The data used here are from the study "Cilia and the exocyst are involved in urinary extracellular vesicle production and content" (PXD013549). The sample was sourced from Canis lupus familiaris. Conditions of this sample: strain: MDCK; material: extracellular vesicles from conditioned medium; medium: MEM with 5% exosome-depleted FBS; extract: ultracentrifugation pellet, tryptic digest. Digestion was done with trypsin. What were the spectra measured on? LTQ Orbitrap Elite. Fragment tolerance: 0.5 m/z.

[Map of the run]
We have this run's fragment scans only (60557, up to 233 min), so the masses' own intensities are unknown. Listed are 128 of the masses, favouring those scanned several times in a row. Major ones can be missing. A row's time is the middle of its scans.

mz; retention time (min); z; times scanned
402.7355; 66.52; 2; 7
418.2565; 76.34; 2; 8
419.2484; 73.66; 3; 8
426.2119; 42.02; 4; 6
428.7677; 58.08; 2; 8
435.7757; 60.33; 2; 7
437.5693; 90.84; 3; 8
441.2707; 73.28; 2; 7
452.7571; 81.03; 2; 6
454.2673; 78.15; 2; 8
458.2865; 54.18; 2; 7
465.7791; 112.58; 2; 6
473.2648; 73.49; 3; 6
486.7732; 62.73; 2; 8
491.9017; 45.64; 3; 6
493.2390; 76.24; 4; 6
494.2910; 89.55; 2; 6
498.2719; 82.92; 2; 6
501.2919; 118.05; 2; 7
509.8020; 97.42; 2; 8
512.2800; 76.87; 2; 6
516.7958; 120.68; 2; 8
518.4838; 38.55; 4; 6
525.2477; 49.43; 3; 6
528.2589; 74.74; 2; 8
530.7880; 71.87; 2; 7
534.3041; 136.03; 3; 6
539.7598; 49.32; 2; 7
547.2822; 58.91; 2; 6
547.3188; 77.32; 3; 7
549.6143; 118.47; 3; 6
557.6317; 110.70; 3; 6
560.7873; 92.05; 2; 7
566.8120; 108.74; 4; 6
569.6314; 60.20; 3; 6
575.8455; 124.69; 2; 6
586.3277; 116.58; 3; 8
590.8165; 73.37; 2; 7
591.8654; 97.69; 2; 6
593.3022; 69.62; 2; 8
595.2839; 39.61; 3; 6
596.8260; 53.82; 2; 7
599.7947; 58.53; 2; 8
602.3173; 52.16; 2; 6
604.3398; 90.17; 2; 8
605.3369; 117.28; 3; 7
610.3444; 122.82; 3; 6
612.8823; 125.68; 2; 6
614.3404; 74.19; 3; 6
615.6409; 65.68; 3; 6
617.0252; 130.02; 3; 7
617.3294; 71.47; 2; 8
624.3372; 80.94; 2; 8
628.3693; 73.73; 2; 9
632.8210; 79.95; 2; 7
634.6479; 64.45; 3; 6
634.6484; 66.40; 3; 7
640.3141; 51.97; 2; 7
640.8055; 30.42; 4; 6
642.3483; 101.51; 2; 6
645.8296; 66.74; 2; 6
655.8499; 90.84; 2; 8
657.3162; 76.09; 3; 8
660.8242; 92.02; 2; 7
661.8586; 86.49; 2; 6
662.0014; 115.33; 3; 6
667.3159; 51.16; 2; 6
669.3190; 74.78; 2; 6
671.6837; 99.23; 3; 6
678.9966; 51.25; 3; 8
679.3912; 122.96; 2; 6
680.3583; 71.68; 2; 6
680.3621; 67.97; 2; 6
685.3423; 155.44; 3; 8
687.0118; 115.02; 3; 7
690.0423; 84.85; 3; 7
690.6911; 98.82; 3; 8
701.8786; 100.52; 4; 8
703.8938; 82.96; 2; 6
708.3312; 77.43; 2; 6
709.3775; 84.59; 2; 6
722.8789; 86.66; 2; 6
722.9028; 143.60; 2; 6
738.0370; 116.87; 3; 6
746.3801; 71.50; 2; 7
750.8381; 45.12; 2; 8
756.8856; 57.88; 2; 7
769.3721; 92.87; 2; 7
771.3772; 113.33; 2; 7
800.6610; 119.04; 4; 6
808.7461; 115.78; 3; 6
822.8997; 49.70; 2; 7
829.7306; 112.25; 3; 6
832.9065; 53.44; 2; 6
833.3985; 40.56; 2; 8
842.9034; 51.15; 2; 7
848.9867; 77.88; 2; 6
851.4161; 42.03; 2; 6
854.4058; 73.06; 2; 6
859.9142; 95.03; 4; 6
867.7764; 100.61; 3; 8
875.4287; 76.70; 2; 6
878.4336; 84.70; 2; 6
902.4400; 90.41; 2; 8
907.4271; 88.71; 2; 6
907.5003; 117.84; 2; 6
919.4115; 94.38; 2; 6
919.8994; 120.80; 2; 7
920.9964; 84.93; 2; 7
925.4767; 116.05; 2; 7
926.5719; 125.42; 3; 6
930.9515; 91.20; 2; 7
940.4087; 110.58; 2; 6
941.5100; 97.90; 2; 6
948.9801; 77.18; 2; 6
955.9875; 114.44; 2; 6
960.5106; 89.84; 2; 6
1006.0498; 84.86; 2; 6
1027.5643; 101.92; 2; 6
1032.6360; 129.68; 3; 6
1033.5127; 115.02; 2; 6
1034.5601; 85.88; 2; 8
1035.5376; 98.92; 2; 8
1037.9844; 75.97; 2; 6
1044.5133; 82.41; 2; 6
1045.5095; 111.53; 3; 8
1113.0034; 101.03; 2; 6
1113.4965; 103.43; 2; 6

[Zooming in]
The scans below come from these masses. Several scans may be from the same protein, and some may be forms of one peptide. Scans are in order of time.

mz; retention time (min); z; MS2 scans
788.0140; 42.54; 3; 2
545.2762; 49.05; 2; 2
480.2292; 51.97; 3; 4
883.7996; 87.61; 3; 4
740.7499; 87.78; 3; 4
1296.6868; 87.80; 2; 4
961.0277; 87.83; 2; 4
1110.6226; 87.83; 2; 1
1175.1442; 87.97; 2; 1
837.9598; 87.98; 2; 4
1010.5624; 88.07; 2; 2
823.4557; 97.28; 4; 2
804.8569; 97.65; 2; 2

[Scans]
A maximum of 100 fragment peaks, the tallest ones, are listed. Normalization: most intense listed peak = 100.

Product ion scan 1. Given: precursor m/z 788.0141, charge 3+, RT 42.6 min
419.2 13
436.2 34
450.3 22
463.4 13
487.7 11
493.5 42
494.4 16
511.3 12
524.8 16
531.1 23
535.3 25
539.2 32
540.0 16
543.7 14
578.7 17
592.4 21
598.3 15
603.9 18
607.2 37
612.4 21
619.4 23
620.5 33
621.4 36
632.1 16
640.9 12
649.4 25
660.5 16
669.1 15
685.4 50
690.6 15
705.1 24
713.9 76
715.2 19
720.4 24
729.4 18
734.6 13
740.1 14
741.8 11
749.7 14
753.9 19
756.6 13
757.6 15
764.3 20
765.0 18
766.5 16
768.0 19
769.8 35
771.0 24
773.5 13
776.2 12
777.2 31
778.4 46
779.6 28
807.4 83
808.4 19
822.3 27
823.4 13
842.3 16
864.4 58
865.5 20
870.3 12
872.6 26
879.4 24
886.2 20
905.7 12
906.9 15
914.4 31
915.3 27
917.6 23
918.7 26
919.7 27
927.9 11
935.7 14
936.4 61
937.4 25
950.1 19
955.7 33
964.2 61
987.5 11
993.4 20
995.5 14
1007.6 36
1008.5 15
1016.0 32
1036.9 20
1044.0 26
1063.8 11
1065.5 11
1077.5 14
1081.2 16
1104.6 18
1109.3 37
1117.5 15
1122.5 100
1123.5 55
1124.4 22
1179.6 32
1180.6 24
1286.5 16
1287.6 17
Peaks accounted for: y3 = 436.2 | y4 = 535.3 | b8^2+ = 539.2 | b4 = 619.4 | b9^2+ = 620.5 | b10^2+ = 649.4 | b11^2+ = 713.9 | y6 = 720.4 | b12^2+ = 778.4 | y7 = 807.4 | y7 isotope = 808.4 | y15^2+ = 872.6 | b15^2+ = 914.4 | b7 = 917.6 | y8 = 936.4 | y8 isotope = 937.4 | b16^2+ = 964.2 | y17^2+ = 1007.6 | b17^2+ = 1044.0 | y9 = 1065.5 | b8 = 1077.5 | y10 = 1122.5 | y10 isotope = 1123.5
Leading candidate: [+57.0215]-KYRNPSNC[+57.0215]YGEESNAVC[+57.0215]EK
Confidence: outside chance
Other contenders: K[+57.0215]YRNPSNC[+57.0215]YGEESNAVC[+57.0215]EK (outside chance)

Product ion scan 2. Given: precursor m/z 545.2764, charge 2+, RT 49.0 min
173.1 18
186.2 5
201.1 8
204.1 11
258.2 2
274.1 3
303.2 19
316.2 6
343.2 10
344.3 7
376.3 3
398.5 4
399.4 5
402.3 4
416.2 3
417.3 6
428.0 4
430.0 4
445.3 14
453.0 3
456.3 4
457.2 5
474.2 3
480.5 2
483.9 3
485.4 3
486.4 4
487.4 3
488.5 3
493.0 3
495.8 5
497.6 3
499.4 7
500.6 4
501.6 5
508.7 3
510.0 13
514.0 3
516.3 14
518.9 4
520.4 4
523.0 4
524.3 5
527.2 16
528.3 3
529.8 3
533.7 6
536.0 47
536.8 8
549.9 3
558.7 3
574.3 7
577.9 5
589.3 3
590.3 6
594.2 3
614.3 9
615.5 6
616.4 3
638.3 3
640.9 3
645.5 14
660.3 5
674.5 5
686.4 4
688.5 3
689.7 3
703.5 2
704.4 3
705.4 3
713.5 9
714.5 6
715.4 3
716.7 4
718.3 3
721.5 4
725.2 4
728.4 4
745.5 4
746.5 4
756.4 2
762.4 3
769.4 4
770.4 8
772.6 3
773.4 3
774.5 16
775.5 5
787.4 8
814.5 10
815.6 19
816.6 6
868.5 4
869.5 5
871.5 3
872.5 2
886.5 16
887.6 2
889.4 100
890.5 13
Peaks accounted for: a2 = 173.1 | y2-H2O = 186.2 | b2 = 201.1 | y2 = 204.1 | y3 = 303.2 | b3 = 316.2 | y4 = 402.3 | b4 = 445.3 | y5-NH3 = 499.4 | y5 = 516.3 | prec-H2O^2+ = 536.0 | b5 = 574.3 | y6 = 645.5 | y7-H2O = 756.4 | b7-H2O = 769.4 | b7-NH3 = 770.4 | y7 = 774.5 | y7 isotope = 775.5 | b7 = 787.4 | b8-H2O = 868.5 | b8 = 886.5 | b8 isotope = 887.6 | y8 = 889.4 | y8 isotope = 890.5
Leading candidate: SLDEENVVGK
Confidence: secure

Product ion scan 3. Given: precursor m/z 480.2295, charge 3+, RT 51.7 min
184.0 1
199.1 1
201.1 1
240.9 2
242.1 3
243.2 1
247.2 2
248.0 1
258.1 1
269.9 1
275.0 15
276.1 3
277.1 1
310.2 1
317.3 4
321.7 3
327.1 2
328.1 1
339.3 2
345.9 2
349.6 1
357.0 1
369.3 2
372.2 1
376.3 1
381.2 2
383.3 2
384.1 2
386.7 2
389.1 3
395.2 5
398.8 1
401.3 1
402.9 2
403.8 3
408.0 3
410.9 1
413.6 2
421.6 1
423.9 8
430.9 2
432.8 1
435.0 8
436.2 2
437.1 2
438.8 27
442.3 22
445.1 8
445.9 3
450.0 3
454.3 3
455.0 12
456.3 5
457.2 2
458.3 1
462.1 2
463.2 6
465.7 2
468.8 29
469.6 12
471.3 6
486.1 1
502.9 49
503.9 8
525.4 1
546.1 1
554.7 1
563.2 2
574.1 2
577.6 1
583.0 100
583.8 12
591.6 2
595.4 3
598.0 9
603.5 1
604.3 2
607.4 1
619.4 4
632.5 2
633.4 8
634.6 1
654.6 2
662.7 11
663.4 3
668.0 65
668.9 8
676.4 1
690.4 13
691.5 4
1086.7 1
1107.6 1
Peaks accounted for: b2 = 275.0 | b7^2+ = 403.8 | b3 = 435.0 | b3 isotope = 436.2 | y7^2+ = 438.8 | y11^3+ = 442.3 | y9^2+ = 502.9 | y10^2+ = 583.0 | y5 = 633.4 | y11^2+ = 662.7
Leading candidate: NC[+57.0215]C[+57.0215]GASRPFTIR
Confidence: secure

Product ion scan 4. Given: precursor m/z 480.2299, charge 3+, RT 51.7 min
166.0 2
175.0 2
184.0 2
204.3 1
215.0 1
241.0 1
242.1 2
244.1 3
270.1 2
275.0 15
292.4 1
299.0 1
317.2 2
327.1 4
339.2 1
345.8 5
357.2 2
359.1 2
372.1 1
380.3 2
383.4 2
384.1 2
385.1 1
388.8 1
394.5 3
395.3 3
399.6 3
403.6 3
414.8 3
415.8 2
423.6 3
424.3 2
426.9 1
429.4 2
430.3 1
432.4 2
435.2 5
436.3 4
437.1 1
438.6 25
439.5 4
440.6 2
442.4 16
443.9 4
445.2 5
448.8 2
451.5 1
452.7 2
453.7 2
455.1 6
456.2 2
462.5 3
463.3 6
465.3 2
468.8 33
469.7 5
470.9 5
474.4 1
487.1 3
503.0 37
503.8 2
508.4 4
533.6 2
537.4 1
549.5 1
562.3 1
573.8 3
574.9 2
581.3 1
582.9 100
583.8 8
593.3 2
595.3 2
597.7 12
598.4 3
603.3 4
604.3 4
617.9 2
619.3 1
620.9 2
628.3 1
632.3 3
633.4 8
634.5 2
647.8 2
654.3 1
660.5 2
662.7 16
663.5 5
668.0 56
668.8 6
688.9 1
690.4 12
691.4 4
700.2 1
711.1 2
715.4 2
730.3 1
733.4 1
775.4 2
The same precursor as scan 3 and at about the same time. The peaks in common include that scan's b2, b3, y5, y7^2+, y9^2+, y10^2+, y11^2+ and y11^3+.
Peaks accounted for: y1 = 175.0 | b2 = 275.0 | b3 = 435.2 | y7^2+ = 438.6 | y11^3+ = 442.4 | y9^2+ = 503.0 | y10^2+ = 582.9 | y5 = 633.4 | y5 isotope = 634.5 | y11^2+ = 662.7
Leading candidate: NC[+57.0215]C[+57.0215]GASRPFTIR
Confidence: secure

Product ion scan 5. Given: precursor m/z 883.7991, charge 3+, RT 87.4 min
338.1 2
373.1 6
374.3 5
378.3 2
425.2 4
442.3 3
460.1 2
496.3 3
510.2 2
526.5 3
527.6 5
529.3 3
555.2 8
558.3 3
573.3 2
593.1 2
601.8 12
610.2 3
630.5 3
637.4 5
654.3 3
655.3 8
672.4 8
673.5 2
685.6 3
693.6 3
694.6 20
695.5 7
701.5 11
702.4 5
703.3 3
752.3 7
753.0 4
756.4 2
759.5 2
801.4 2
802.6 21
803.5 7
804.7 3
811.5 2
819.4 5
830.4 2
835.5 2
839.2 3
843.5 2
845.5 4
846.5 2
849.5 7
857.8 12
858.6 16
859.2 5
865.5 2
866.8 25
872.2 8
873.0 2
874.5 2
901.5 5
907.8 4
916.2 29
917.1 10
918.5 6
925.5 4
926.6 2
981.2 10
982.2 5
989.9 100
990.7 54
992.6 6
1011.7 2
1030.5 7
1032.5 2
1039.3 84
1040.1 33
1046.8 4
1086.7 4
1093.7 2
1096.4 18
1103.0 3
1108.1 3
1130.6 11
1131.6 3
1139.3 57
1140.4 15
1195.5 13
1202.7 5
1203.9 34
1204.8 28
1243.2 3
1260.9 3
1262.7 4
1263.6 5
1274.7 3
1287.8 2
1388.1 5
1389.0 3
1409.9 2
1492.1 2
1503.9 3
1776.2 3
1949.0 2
Peaks accounted for: b3 = 373.1 | b4 = 460.1 | b5-H2O = 555.2 | b5 = 573.3 | y10^2+ = 601.8 | b6-NH3 = 655.3 | b6 = 672.4 | b6 isotope = 673.5 | y11^2+ = 694.6 | y6 = 701.5 | y6 isotope = 702.4 | b7-H2O = 801.4 | y13^2+ = 802.6 | y7-H2O = 811.5 | b7 = 819.4 | y14-H2O^2+ or y14-NH3^2+ = 857.8 | y14^2+ = 866.8 | b8-NH3 = 901.5 | y15^2+ = 916.2 | b8 = 918.5 | y16^2+ = 989.9 | y8 = 992.6 | y17^2+ = 1039.3 | y19^2+ = 1139.3 | y20^2+ = 1203.9 | b11 = 1262.7 | b16 = 1949.0
Leading candidate: NEESLVFVQTDK[+57.0215]PIYKPEQTVK
Confidence: favoured

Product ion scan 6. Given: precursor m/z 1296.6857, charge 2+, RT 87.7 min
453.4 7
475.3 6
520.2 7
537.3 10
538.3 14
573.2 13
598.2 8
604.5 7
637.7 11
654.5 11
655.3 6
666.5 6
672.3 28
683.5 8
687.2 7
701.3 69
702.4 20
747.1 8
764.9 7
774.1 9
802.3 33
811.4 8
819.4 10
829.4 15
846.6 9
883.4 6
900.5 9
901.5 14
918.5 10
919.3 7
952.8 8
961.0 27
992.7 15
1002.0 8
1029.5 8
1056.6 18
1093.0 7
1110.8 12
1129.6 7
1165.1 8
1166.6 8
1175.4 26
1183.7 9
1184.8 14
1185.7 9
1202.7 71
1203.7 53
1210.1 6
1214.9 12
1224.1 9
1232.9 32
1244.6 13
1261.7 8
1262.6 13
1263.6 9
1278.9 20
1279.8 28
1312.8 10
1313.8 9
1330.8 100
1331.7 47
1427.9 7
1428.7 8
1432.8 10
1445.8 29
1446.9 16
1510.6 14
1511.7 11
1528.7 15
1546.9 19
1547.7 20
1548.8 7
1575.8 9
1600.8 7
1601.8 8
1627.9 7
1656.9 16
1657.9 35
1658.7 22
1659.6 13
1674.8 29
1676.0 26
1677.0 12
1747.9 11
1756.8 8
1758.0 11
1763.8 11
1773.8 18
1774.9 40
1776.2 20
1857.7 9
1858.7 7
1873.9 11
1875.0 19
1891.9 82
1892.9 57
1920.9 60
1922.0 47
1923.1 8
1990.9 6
Peaks accounted for: y4 = 475.3 | b5 = 573.2 | y5 = 604.5 | b6 = 672.3 | y6-H2O = 683.5 | y6 = 701.3 | y6 isotope = 702.4 | y13-H2O^2+ = 764.9 | y13^2+ = 774.1 | b7-NH3 = 802.3 | y7-H2O = 811.4 | b7 = 819.4 | y7 = 829.4 | b8-H2O = 900.5 | b8-NH3 = 901.5 | b8 = 918.5 | y16^2+ = 961.0 | y8 = 992.7 | b9-NH3 = 1029.5 | y19^2+ = 1110.8 | b10-H2O = 1129.6 | y20^2+ = 1175.4 | y10 = 1202.7 | y10 isotope = 1203.7 | b11-H2O = 1244.6 | b11 = 1262.6 | b11 isotope = 1263.6 | y11 = 1330.8 | y11 isotope = 1331.7 | y12-H2O = 1427.9 | y12-NH3 = 1428.7 | y12 = 1445.8 | y12 isotope = 1446.9 | y13-H2O = 1528.7 | y13 = 1546.9 | y13 isotope = 1547.7 | b14 = 1600.8 | y14-H2O = 1656.9 | y14-NH3 = 1657.9 | y14-NH3 isotope = 1658.7 | y14 = 1674.8 | y14 isotope = 1676.0 | y15-NH3 = 1756.8 | b15 = 1763.8 | y15 = 1773.8 | b16-H2O = 1873.9 | b16-NH3 = 1875.0 | b16 = 1891.9 | b16 isotope = 1892.9 | y16 = 1920.9 | y16 isotope = 1922.0
Leading candidate: NEESLVFVQTDKPIYKPEQTVK
Confidence: secure

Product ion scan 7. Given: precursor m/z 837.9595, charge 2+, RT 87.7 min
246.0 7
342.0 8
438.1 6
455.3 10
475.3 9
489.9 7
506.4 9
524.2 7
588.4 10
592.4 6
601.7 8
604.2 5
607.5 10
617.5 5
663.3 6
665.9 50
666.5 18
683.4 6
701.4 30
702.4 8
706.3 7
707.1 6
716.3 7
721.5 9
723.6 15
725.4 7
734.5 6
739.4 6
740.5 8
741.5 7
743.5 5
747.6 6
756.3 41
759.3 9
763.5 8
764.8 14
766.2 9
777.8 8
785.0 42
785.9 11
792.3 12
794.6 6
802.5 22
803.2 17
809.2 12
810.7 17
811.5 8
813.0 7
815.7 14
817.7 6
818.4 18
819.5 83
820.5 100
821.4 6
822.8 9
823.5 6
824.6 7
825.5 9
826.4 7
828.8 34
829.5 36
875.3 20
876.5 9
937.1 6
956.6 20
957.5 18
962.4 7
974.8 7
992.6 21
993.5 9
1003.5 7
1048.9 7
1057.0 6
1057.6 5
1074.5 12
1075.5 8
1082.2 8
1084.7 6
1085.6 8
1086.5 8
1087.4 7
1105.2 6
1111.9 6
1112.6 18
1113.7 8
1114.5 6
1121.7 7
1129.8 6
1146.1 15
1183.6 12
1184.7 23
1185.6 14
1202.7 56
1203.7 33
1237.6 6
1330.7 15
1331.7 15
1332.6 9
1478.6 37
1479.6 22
Compared with scan 6, the neutral mass is about 917.45 Da lighter. The peaks in common include scan 6's y4, y5, y6, y7, y8, y10 and y11.
Peaks accounted for: y2 = 246.0 | b4-H2O = 455.3 | y4 = 475.3 | y5 = 604.2 | y11^2+ = 665.9 | y6 = 701.4 | y6 isotope = 702.4 | y12^2+ = 723.6 | prec-H2O^2+ = 828.8 | y7 = 829.5 | b8-H2O = 956.6 | y8 = 992.6 | y8 isotope = 993.5 | b10-NH3 = 1183.6 | y10-H2O = 1184.7 | y10-H2O isotope = 1185.6 | y10 = 1202.7 | y10 isotope = 1203.7 | y11 = 1330.7 | y11 isotope = 1331.7
Leading candidate: QTDKPIYKPEQTVK
Confidence: secure

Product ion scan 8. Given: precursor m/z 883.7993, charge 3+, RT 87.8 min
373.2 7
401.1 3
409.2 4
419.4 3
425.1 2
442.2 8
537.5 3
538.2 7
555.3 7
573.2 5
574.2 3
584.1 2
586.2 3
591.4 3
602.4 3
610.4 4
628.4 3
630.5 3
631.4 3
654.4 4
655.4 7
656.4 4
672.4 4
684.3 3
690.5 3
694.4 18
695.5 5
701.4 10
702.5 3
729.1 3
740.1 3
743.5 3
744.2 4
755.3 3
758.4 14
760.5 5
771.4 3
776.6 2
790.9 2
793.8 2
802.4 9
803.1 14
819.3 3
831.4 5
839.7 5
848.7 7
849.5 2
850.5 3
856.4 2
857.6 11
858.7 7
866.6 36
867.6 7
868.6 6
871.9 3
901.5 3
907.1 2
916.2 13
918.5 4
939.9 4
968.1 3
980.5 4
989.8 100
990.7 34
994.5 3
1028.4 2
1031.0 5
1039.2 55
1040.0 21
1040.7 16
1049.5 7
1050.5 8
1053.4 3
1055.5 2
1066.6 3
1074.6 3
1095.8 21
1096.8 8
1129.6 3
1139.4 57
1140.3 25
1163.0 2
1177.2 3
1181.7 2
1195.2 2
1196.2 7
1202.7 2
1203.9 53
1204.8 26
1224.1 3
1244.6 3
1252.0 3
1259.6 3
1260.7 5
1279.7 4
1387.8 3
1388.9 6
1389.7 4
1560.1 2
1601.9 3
Against scan 6, the neutral mass is about 57.02 Da heavier. Shared peaks include scan 6's b5, b6, b7, b8 and y6. Shifted by that mass, divided by the ion's charge: that scan's y8 to 1049.5, y11 to 1387.8, y16^2+ to 989.8, y19^2+ to 1139.4, y20^2+ to 1203.9.
Peaks accounted for: b3 = 373.2 | b4-H2O = 442.2 | b5 = 573.2 | b6 = 672.4 | y11^2+ = 694.4 | y6 = 701.4 | y6 isotope = 702.5 | b7 = 819.3 | y14-H2O^2+ = 857.6 | y14^2+ = 866.6 | y15^2+ = 916.2 | b8 = 918.5 | y16^2+ = 989.8 | y17^2+ = 1039.2 | y8 = 1049.5 | y18^2+ = 1095.8 | y19^2+ = 1139.4 | y20^2+ = 1203.9 | y11 = 1387.8
Leading candidate: NEESLVFVQTDKPIYK[+57.0215]PEQTVK
Confidence: uncertain
Other contenders: NEESLVFVQTDKPIYKPE[+57.0215]QTVK (outside chance)

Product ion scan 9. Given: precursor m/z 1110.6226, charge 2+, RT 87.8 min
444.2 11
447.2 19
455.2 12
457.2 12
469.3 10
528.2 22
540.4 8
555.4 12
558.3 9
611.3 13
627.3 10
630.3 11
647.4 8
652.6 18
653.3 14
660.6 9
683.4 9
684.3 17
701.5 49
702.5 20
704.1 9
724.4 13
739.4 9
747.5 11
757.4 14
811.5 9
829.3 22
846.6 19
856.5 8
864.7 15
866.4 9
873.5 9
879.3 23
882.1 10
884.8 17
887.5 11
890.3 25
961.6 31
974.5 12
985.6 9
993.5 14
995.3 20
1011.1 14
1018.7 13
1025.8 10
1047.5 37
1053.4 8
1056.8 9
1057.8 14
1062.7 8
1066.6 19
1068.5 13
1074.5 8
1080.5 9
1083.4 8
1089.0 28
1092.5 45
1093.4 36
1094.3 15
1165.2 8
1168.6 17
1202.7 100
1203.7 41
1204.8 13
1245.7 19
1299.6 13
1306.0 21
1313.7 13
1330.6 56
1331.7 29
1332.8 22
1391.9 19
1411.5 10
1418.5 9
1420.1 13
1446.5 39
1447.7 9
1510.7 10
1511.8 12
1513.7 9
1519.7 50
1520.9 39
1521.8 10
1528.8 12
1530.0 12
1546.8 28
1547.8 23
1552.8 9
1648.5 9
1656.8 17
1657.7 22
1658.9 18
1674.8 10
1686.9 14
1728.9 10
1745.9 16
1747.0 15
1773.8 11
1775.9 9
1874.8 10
Relative to scan 6, the neutral mass is about 372.13 Da lighter. Recurring here: scan 6's y6, y7, y10, y11, y13, y14 and y15. Shifted by that mass: that scan's b7 to 447.2 (b4 here), b11 to 890.3 (b8 here), b15 to 1391.9 (b12 here), b16 to 1519.7 (b13 here).
Peaks accounted for: b4 = 447.2 | y4-H2O = 457.2 | b5-H2O = 528.2 | y6-NH3 = 684.3 | y6 = 701.5 | y6 isotope = 702.5 | b7-H2O = 757.4 | y7 = 829.3 | b8-NH3 or b15^2+ = 873.5 | y15^2+ = 887.5 | b8 = 890.3 | y8-H2O = 974.5 | b9 = 1018.7 | y10 = 1202.7 | y10 isotope = 1203.7 | y11-NH3 = 1313.7 | y11 = 1330.6 | y11 isotope = 1331.7 | b12 = 1391.9 | b13 = 1519.7 | b13 isotope = 1520.9 | y13 = 1546.8 | y13 isotope = 1547.8 | y14 = 1674.8 | b15-NH3 = 1728.9 | b15 = 1745.9 | b15 isotope = 1747.0 | y15 = 1773.8
Leading candidate: SLVFVQTDKPIYKPEQTVK
Confidence: secure

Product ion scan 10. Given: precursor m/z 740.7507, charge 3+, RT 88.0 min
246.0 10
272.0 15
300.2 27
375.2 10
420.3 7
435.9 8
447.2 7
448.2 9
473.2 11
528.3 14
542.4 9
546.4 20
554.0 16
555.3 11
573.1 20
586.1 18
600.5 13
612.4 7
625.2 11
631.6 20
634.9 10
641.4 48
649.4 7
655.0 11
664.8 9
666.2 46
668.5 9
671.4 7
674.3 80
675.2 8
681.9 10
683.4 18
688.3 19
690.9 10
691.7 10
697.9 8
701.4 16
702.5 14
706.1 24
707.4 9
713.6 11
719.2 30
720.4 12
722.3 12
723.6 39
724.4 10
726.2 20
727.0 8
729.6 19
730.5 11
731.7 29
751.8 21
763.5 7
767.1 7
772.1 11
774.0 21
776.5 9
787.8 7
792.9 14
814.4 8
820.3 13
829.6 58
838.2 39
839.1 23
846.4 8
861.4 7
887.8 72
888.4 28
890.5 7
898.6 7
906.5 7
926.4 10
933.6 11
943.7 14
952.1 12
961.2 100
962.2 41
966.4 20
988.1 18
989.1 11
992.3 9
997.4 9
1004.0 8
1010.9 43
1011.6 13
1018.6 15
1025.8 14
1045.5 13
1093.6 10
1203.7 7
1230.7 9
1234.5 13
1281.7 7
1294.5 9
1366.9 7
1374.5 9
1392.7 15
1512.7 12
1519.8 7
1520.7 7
Same neutral mass as scan 9, in a different charge state and at about the same time. Shared peaks include scan 9's b4, b8, b9, b13, y6, y7 and y15^2+.
Peaks accounted for: y2 = 246.0 | b3 = 300.2 | b4 = 447.2 | b5-H2O = 528.3 | b5 = 546.4 | y16^3+ = 641.4 | y11^2+ = 666.2 | b6 or y17^3+ = 674.3 | y6-H2O = 683.4 | y6 = 701.4 | y12^2+ = 723.6 | y13^2+ = 774.0 | y7 = 829.6 | y14^2+ = 838.2 | y15^2+ = 887.8 | b8 = 890.5 | y16^2+ = 961.2 | b17^2+ = 988.1 | y17^2+ = 1010.9 | b9 = 1018.6 | b13 = 1519.8 | b13 isotope = 1520.7
Leading candidate: SLVFVQTDKPIYKPEQTVK
Confidence: secure

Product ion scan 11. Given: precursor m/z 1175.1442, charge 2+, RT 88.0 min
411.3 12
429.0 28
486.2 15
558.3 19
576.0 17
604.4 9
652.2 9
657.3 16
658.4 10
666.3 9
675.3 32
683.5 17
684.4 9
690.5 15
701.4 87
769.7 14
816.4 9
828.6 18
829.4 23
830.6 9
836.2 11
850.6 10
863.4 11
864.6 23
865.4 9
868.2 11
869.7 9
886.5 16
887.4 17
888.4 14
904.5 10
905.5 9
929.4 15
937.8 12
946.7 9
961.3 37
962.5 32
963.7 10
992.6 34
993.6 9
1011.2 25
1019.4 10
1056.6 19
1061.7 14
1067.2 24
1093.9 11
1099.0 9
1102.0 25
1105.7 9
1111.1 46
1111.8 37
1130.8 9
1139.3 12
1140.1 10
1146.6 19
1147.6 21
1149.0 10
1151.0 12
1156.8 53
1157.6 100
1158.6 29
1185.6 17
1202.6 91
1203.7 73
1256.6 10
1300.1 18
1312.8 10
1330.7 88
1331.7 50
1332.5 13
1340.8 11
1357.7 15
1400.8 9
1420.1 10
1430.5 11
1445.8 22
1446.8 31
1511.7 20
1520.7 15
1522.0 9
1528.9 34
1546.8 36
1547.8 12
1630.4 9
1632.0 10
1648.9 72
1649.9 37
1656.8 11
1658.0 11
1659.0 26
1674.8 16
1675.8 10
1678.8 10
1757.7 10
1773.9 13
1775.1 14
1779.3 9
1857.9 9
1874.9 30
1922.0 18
Compared with scan 9, the neutral mass is about 129.04 Da heavier. The peaks in common include scan 9's y6, y7, y10, y11, y13, y14 and y15. Moved by the same mass: scan 9's b8 to 1019.4 (b9 here), b9 to 1147.6 (b10 here), b12 to 1520.7 (b13 here), b13 to 1648.9 (b14 here), b15 to 1874.9 (b16 here).
Peaks accounted for: b4-H2O = 411.3 | b4 = 429.0 | b5-H2O = 558.3 | y5 = 604.4 | b6-H2O = 657.3 | b6 = 675.3 | y6 = 701.4 | y7 = 829.4 | y7 isotope = 830.6 | b8-H2O = 886.5 | b8-NH3 or y15^2+ = 887.4 | b8 = 904.5 | y16^2+ = 961.3 | y8 = 992.6 | y8 isotope = 993.6 | b9 = 1019.4 | y18^2+ = 1067.2 | y9 = 1105.7 | y19^2+ = 1111.1 | b10 = 1147.6 | y10-NH3 = 1185.6 | y10 = 1202.6 | y10 isotope = 1203.7 | y11-H2O = 1312.8 | y11 = 1330.7 | y11 isotope = 1331.7 | b12 = 1357.7 | y12 = 1445.8 | b13 = 1520.7 | y13 = 1546.8 | y13 isotope = 1547.8 | b14 = 1648.9 | b14 isotope = 1649.9 | y14-H2O = 1656.8 | y14-H2O isotope = 1658.0 | y14 = 1674.8 | y14 isotope = 1675.8 | y15 = 1773.9 | y15 isotope = 1775.1 | b16-NH3 = 1857.9 | b16 = 1874.9
Leading candidate: ESLVFVQTDKPIYKPEQTVK
Confidence: secure

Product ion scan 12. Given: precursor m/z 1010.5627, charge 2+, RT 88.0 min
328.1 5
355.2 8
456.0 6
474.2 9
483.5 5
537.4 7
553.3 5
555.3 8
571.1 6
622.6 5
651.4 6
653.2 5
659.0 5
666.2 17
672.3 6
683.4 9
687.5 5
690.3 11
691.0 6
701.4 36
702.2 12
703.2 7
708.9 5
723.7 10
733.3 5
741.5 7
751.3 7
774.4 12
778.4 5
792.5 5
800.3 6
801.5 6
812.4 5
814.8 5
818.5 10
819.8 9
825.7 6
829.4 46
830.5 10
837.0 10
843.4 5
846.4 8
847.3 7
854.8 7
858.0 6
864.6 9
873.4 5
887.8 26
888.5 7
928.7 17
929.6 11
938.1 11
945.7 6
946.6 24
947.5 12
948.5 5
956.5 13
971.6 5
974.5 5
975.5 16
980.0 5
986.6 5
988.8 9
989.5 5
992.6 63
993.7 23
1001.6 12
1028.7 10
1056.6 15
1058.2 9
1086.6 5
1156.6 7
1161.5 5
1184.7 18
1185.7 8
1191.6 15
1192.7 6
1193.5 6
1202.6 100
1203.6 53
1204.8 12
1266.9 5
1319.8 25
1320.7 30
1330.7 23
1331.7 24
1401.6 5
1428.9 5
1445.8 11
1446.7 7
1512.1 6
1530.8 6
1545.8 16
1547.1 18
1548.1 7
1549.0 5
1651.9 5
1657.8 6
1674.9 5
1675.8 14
Compared with scan 10, this peptide measures about 200.12 Da lighter. Recurring here: that scan's y6, y7, y11^2+ and y12^2+. Moved by the same mass: scan 10's b8 to 690.3 (b6 here), b9 to 818.5 (b7 here), b13 to 1319.8 (b11 here).
Peaks accounted for: b3-H2O = 328.1 | b4 = 474.2 | y9^2+ = 553.3 | y11^2+ = 666.2 | b6-H2O = 672.3 | y6-H2O = 683.4 | b6 = 690.3 | y6 = 701.4 | y6 isotope = 702.2 | y12^2+ = 723.7 | b7-H2O = 800.3 | y7-NH3 = 812.4 | b7 = 818.5 | y7 = 829.4 | y7 isotope = 830.5 | y15^2+ or b15^2+ = 887.8 | y8-H2O = 974.5 | y8-NH3 = 975.5 | y8 = 992.6 | y8 isotope = 993.7 | prec-H2O^2+ = 1001.6 | b9 = 1028.7 | y10-H2O = 1184.7 | y10-H2O isotope = 1185.7 | b10 = 1191.6 | b10 isotope = 1192.7 | y10 = 1202.6 | y10 isotope = 1203.6 | b11 = 1319.8 | y11 = 1330.7 | y11 isotope = 1331.7 | y12-NH3 = 1428.9 | y12 = 1445.8 | y12 isotope = 1446.7 | b13 = 1545.8 | y14-NH3 = 1657.8 | y14 = 1674.9
Leading candidate: VFVQTDKPIYKPEQTVK
Confidence: secure

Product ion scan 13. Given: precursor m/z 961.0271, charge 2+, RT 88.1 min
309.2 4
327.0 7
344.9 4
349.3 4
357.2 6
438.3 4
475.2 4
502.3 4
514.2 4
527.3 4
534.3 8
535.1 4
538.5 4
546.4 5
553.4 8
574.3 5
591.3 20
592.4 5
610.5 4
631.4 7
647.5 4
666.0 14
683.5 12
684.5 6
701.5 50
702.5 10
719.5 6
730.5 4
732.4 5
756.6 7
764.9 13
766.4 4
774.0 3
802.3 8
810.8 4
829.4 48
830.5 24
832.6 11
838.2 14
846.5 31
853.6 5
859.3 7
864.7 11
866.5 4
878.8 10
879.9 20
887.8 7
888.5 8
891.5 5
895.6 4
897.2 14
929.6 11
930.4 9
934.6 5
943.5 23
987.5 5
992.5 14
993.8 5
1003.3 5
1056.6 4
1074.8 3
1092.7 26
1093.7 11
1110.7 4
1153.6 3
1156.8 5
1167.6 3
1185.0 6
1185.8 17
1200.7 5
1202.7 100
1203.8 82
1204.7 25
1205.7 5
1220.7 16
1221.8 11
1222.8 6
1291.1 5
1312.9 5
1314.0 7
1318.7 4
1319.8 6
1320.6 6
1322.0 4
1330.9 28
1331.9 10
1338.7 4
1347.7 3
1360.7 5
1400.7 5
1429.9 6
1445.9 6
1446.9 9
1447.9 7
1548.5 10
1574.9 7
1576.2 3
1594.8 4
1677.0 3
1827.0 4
Compared with scan 12, this peptide measures about 99.07 Da lighter. The peaks in common include that scan's y6, y7, y8, y9^2+, y10, y11, y11^2+ and y12. Shifted by that mass: scan 12's b6 to 591.3 (b5 here), b7 to 719.5 (b6 here), b9 to 929.6 (b8 here), b10 to 1092.7 (b9 here), b11 to 1220.7 (b10 here).
Peaks accounted for: b3-H2O = 357.2 | y4 = 475.2 | y9^2+ = 553.4 | b5-NH3 = 574.3 | b5 = 591.3 | b5 isotope = 592.4 | y11^2+ = 666.0 | y6-H2O = 683.5 | y6 = 701.5 | b6 = 719.5 | y13^2+ = 774.0 | y7 = 829.4 | y7 isotope = 830.5 | y14^2+ = 838.2 | b8 = 929.6 | y8 = 992.5 | b9 = 1092.7 | b9 isotope = 1093.7 | y10 = 1202.7 | y10 isotope = 1203.8 | b10 = 1220.7 | b10 isotope = 1221.8 | y11 = 1330.9 | y11 isotope = 1331.9 | y12 = 1445.9 | b12 = 1446.9 | b12 isotope = 1447.9 | b13 = 1574.9
Leading candidate: FVQTDKPIYKPEQTVK
Confidence: secure

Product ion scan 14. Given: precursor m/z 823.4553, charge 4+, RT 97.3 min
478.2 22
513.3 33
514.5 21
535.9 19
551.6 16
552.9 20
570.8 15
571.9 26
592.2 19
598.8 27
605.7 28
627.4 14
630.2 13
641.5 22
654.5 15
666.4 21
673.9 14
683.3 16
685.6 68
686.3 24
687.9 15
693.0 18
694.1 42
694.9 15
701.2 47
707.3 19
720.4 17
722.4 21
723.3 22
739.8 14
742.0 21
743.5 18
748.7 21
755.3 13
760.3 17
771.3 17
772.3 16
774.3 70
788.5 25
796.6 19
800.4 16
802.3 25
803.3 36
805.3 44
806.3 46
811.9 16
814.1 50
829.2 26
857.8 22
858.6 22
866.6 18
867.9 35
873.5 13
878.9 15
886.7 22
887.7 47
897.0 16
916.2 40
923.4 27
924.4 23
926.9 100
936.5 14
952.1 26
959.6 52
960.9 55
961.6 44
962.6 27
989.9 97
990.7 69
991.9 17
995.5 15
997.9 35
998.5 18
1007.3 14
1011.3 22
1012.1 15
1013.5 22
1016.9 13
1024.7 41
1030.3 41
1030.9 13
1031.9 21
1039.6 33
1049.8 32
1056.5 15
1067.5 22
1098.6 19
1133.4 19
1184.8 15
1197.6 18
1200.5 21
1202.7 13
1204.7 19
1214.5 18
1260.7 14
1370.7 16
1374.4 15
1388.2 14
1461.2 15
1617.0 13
Peaks accounted for: y6 = 701.2 | y15^2+ = 887.7 | b16^2+ = 923.4 | y23^3+ = 926.9 | y24^3+ = 959.6 | y16^2+ = 960.9 | y26^3+ = 1030.3 | y18^2+ = 1067.5 | y10 = 1202.7 | b12 = 1370.7 | b14 = 1617.0
Leading candidate: TTVLVK[+57.0215]NEESLVFVQTDKPIYKPEQTVK
Confidence: outside chance
Other contenders: TTVLVKNEESLVFVQTDKPIYK[+57.0215]PEQTVK (outside chance); TTVLVKNE[+57.0215]ESLVFVQTDKPIYKPEQTVK (outside chance); TTVLVKNEESLVFVQTDK[+57.0215]PIYKPEQTVK (outside chance)

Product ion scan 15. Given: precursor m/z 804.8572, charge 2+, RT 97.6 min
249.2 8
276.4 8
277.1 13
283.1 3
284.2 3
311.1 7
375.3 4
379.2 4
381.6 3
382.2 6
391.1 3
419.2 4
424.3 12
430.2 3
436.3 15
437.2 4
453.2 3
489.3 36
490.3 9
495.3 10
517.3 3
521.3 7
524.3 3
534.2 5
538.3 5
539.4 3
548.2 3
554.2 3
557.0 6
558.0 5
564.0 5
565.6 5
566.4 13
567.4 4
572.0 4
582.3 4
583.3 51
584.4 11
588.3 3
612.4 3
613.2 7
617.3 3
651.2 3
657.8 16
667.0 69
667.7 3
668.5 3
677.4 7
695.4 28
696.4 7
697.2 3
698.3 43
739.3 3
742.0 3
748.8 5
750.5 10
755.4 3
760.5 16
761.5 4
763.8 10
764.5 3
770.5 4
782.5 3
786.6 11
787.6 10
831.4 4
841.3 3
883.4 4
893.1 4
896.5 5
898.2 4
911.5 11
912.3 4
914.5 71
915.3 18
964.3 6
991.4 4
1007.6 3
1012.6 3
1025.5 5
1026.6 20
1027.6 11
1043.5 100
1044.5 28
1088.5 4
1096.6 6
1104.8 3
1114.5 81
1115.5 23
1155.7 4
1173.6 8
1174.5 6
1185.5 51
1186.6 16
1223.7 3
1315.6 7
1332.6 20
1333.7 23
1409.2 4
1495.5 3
Peaks accounted for: a2 = 249.2 | b2 = 277.1 | y3-NH3 = 419.2 | b3 = 424.3 | y3 = 436.3 | y3 isotope = 437.2 | b4 = 495.3 | a5 = 538.3 | b5 = 566.4 | b5 isotope = 567.4 | y4 = 583.3 | y4 isotope = 584.4 | y11^2+ = 667.0 | b6-H2O = 677.4 | b6 = 695.4 | b6 isotope = 696.4 | y5 = 698.3 | a8 = 883.4 | y7-H2O = 896.5 | b8 = 911.5 | b8 isotope = 912.3 | y7 = 914.5 | y7 isotope = 915.3 | y8-H2O = 1025.5 | b9 = 1026.6 | b9 isotope = 1027.6 | y8 = 1043.5 | y8 isotope = 1044.5 | y9-H2O = 1096.6 | y9 = 1114.5 | y9 isotope = 1115.5 | b10 = 1173.6 | b10 isotope = 1174.5 | y10 = 1185.5 | y10 isotope = 1186.6 | y11 = 1332.6 | b11 = 1333.7
Leading candidate: IYFAAEDTDFC[+57.0215]TR
Confidence: secure

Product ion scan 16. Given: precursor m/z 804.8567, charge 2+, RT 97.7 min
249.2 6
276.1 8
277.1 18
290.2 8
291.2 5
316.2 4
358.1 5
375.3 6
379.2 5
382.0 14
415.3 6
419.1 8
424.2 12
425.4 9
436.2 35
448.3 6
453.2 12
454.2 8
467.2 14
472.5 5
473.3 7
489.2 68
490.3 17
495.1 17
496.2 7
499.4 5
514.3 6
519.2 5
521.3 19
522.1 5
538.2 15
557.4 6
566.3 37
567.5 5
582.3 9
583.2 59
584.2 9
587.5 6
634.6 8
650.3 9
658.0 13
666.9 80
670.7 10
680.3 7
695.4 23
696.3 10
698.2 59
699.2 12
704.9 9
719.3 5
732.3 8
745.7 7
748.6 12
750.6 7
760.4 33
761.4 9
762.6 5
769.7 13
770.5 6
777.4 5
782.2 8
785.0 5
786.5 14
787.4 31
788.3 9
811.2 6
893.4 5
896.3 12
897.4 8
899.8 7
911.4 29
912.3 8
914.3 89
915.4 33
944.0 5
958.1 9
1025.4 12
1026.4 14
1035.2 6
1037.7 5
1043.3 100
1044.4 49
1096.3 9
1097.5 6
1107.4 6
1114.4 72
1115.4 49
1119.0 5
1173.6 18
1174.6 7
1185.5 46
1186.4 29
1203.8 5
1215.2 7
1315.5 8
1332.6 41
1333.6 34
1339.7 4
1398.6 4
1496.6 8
Same precursor as scan 15 and at about the same time. Recurring here: scan 15's y4, y5, y7, y8, y9, y10, y11 and y11^2+.
Peaks accounted for: a2 = 249.2 | y2 = 276.1 | b2 = 277.1 | y3-NH3 = 419.1 | b3 = 424.2 | y3 = 436.2 | a4 = 467.2 | b4 = 495.1 | b4 isotope = 496.2 | a5 = 538.2 | b5 = 566.3 | y4 = 583.2 | y4 isotope = 584.2 | y11^2+ = 666.9 | y5-H2O = 680.3 | b6 = 695.4 | b6 isotope = 696.3 | y5 = 698.2 | y5 isotope = 699.2 | b8-H2O = 893.4 | y7-H2O = 896.3 | y7-H2O isotope = 897.4 | b8 = 911.4 | b8 isotope = 912.3 | y7 = 914.3 | y7 isotope = 915.4 | y8-H2O = 1025.4 | b9 = 1026.4 | y8 = 1043.3 | y8 isotope = 1044.4 | y9 = 1114.4 | y9 isotope = 1115.4 | y10 = 1185.5 | y10 isotope = 1186.4 | y11 = 1332.6
Leading candidate: IYFAAEDTDFC[+57.0215]TR
Confidence: secure

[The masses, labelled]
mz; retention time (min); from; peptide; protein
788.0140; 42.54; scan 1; [+57.0215]-KYRNPSNC[+57.0215]YGEESNAVC[+57.0215]EK (only a guess); A2M of Bos taurus, a contaminant, if the peptide is right
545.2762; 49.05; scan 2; SLDEENVVGK; PLSCR1
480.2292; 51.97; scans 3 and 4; NC[+57.0215]C[+57.0215]GASRPFTIR; PLSCR1
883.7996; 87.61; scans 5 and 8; NEESLVFVQTDK[+57.0215]PIYKPEQTVK (uncertain); A2M of Bos taurus, a contaminant, if the peptide is right
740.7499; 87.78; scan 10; SLVFVQTDKPIYKPEQTVK; A2M of Bos taurus, a contaminant
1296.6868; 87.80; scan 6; NEESLVFVQTDKPIYKPEQTVK; A2M of Bos taurus, a contaminant
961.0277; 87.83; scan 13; FVQTDKPIYKPEQTVK; A2M of Bos taurus, a contaminant
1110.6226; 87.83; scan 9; SLVFVQTDKPIYKPEQTVK; A2M of Bos taurus, a contaminant
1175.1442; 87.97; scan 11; ESLVFVQTDKPIYKPEQTVK; A2M of Bos taurus, a contaminant
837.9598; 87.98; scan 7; QTDKPIYKPEQTVK; A2M of Bos taurus, a contaminant
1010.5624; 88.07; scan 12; VFVQTDKPIYKPEQTVK; A2M of Bos taurus, a contaminant
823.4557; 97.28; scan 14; TTVLVK[+57.0215]NEESLVFVQTDKPIYKPEQTVK (only a guess); A2M of Bos taurus, a contaminant, if the peptide is right
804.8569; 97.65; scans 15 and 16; IYFAAEDTDFC[+57.0215]TR; PLSCR1

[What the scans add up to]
- Scans 2, 3, 4, 15 and 16: 3 peptides of Phospholipid scramblase 1 (PLSCR1, A0A8P0P533). These scans cover residues 318-342 and 428-437 of its 491 residues.
- Scans 6, 7, 9, 10, 11, 12 and 13: 6 peptides of Alpha-2-macroglobulin (A2M, Q7SIH1, Bos taurus), a common contaminant. These scans cover residues 124-145 of its 1510 residues. Scans 1, 5, 8 and 14 may belong here too.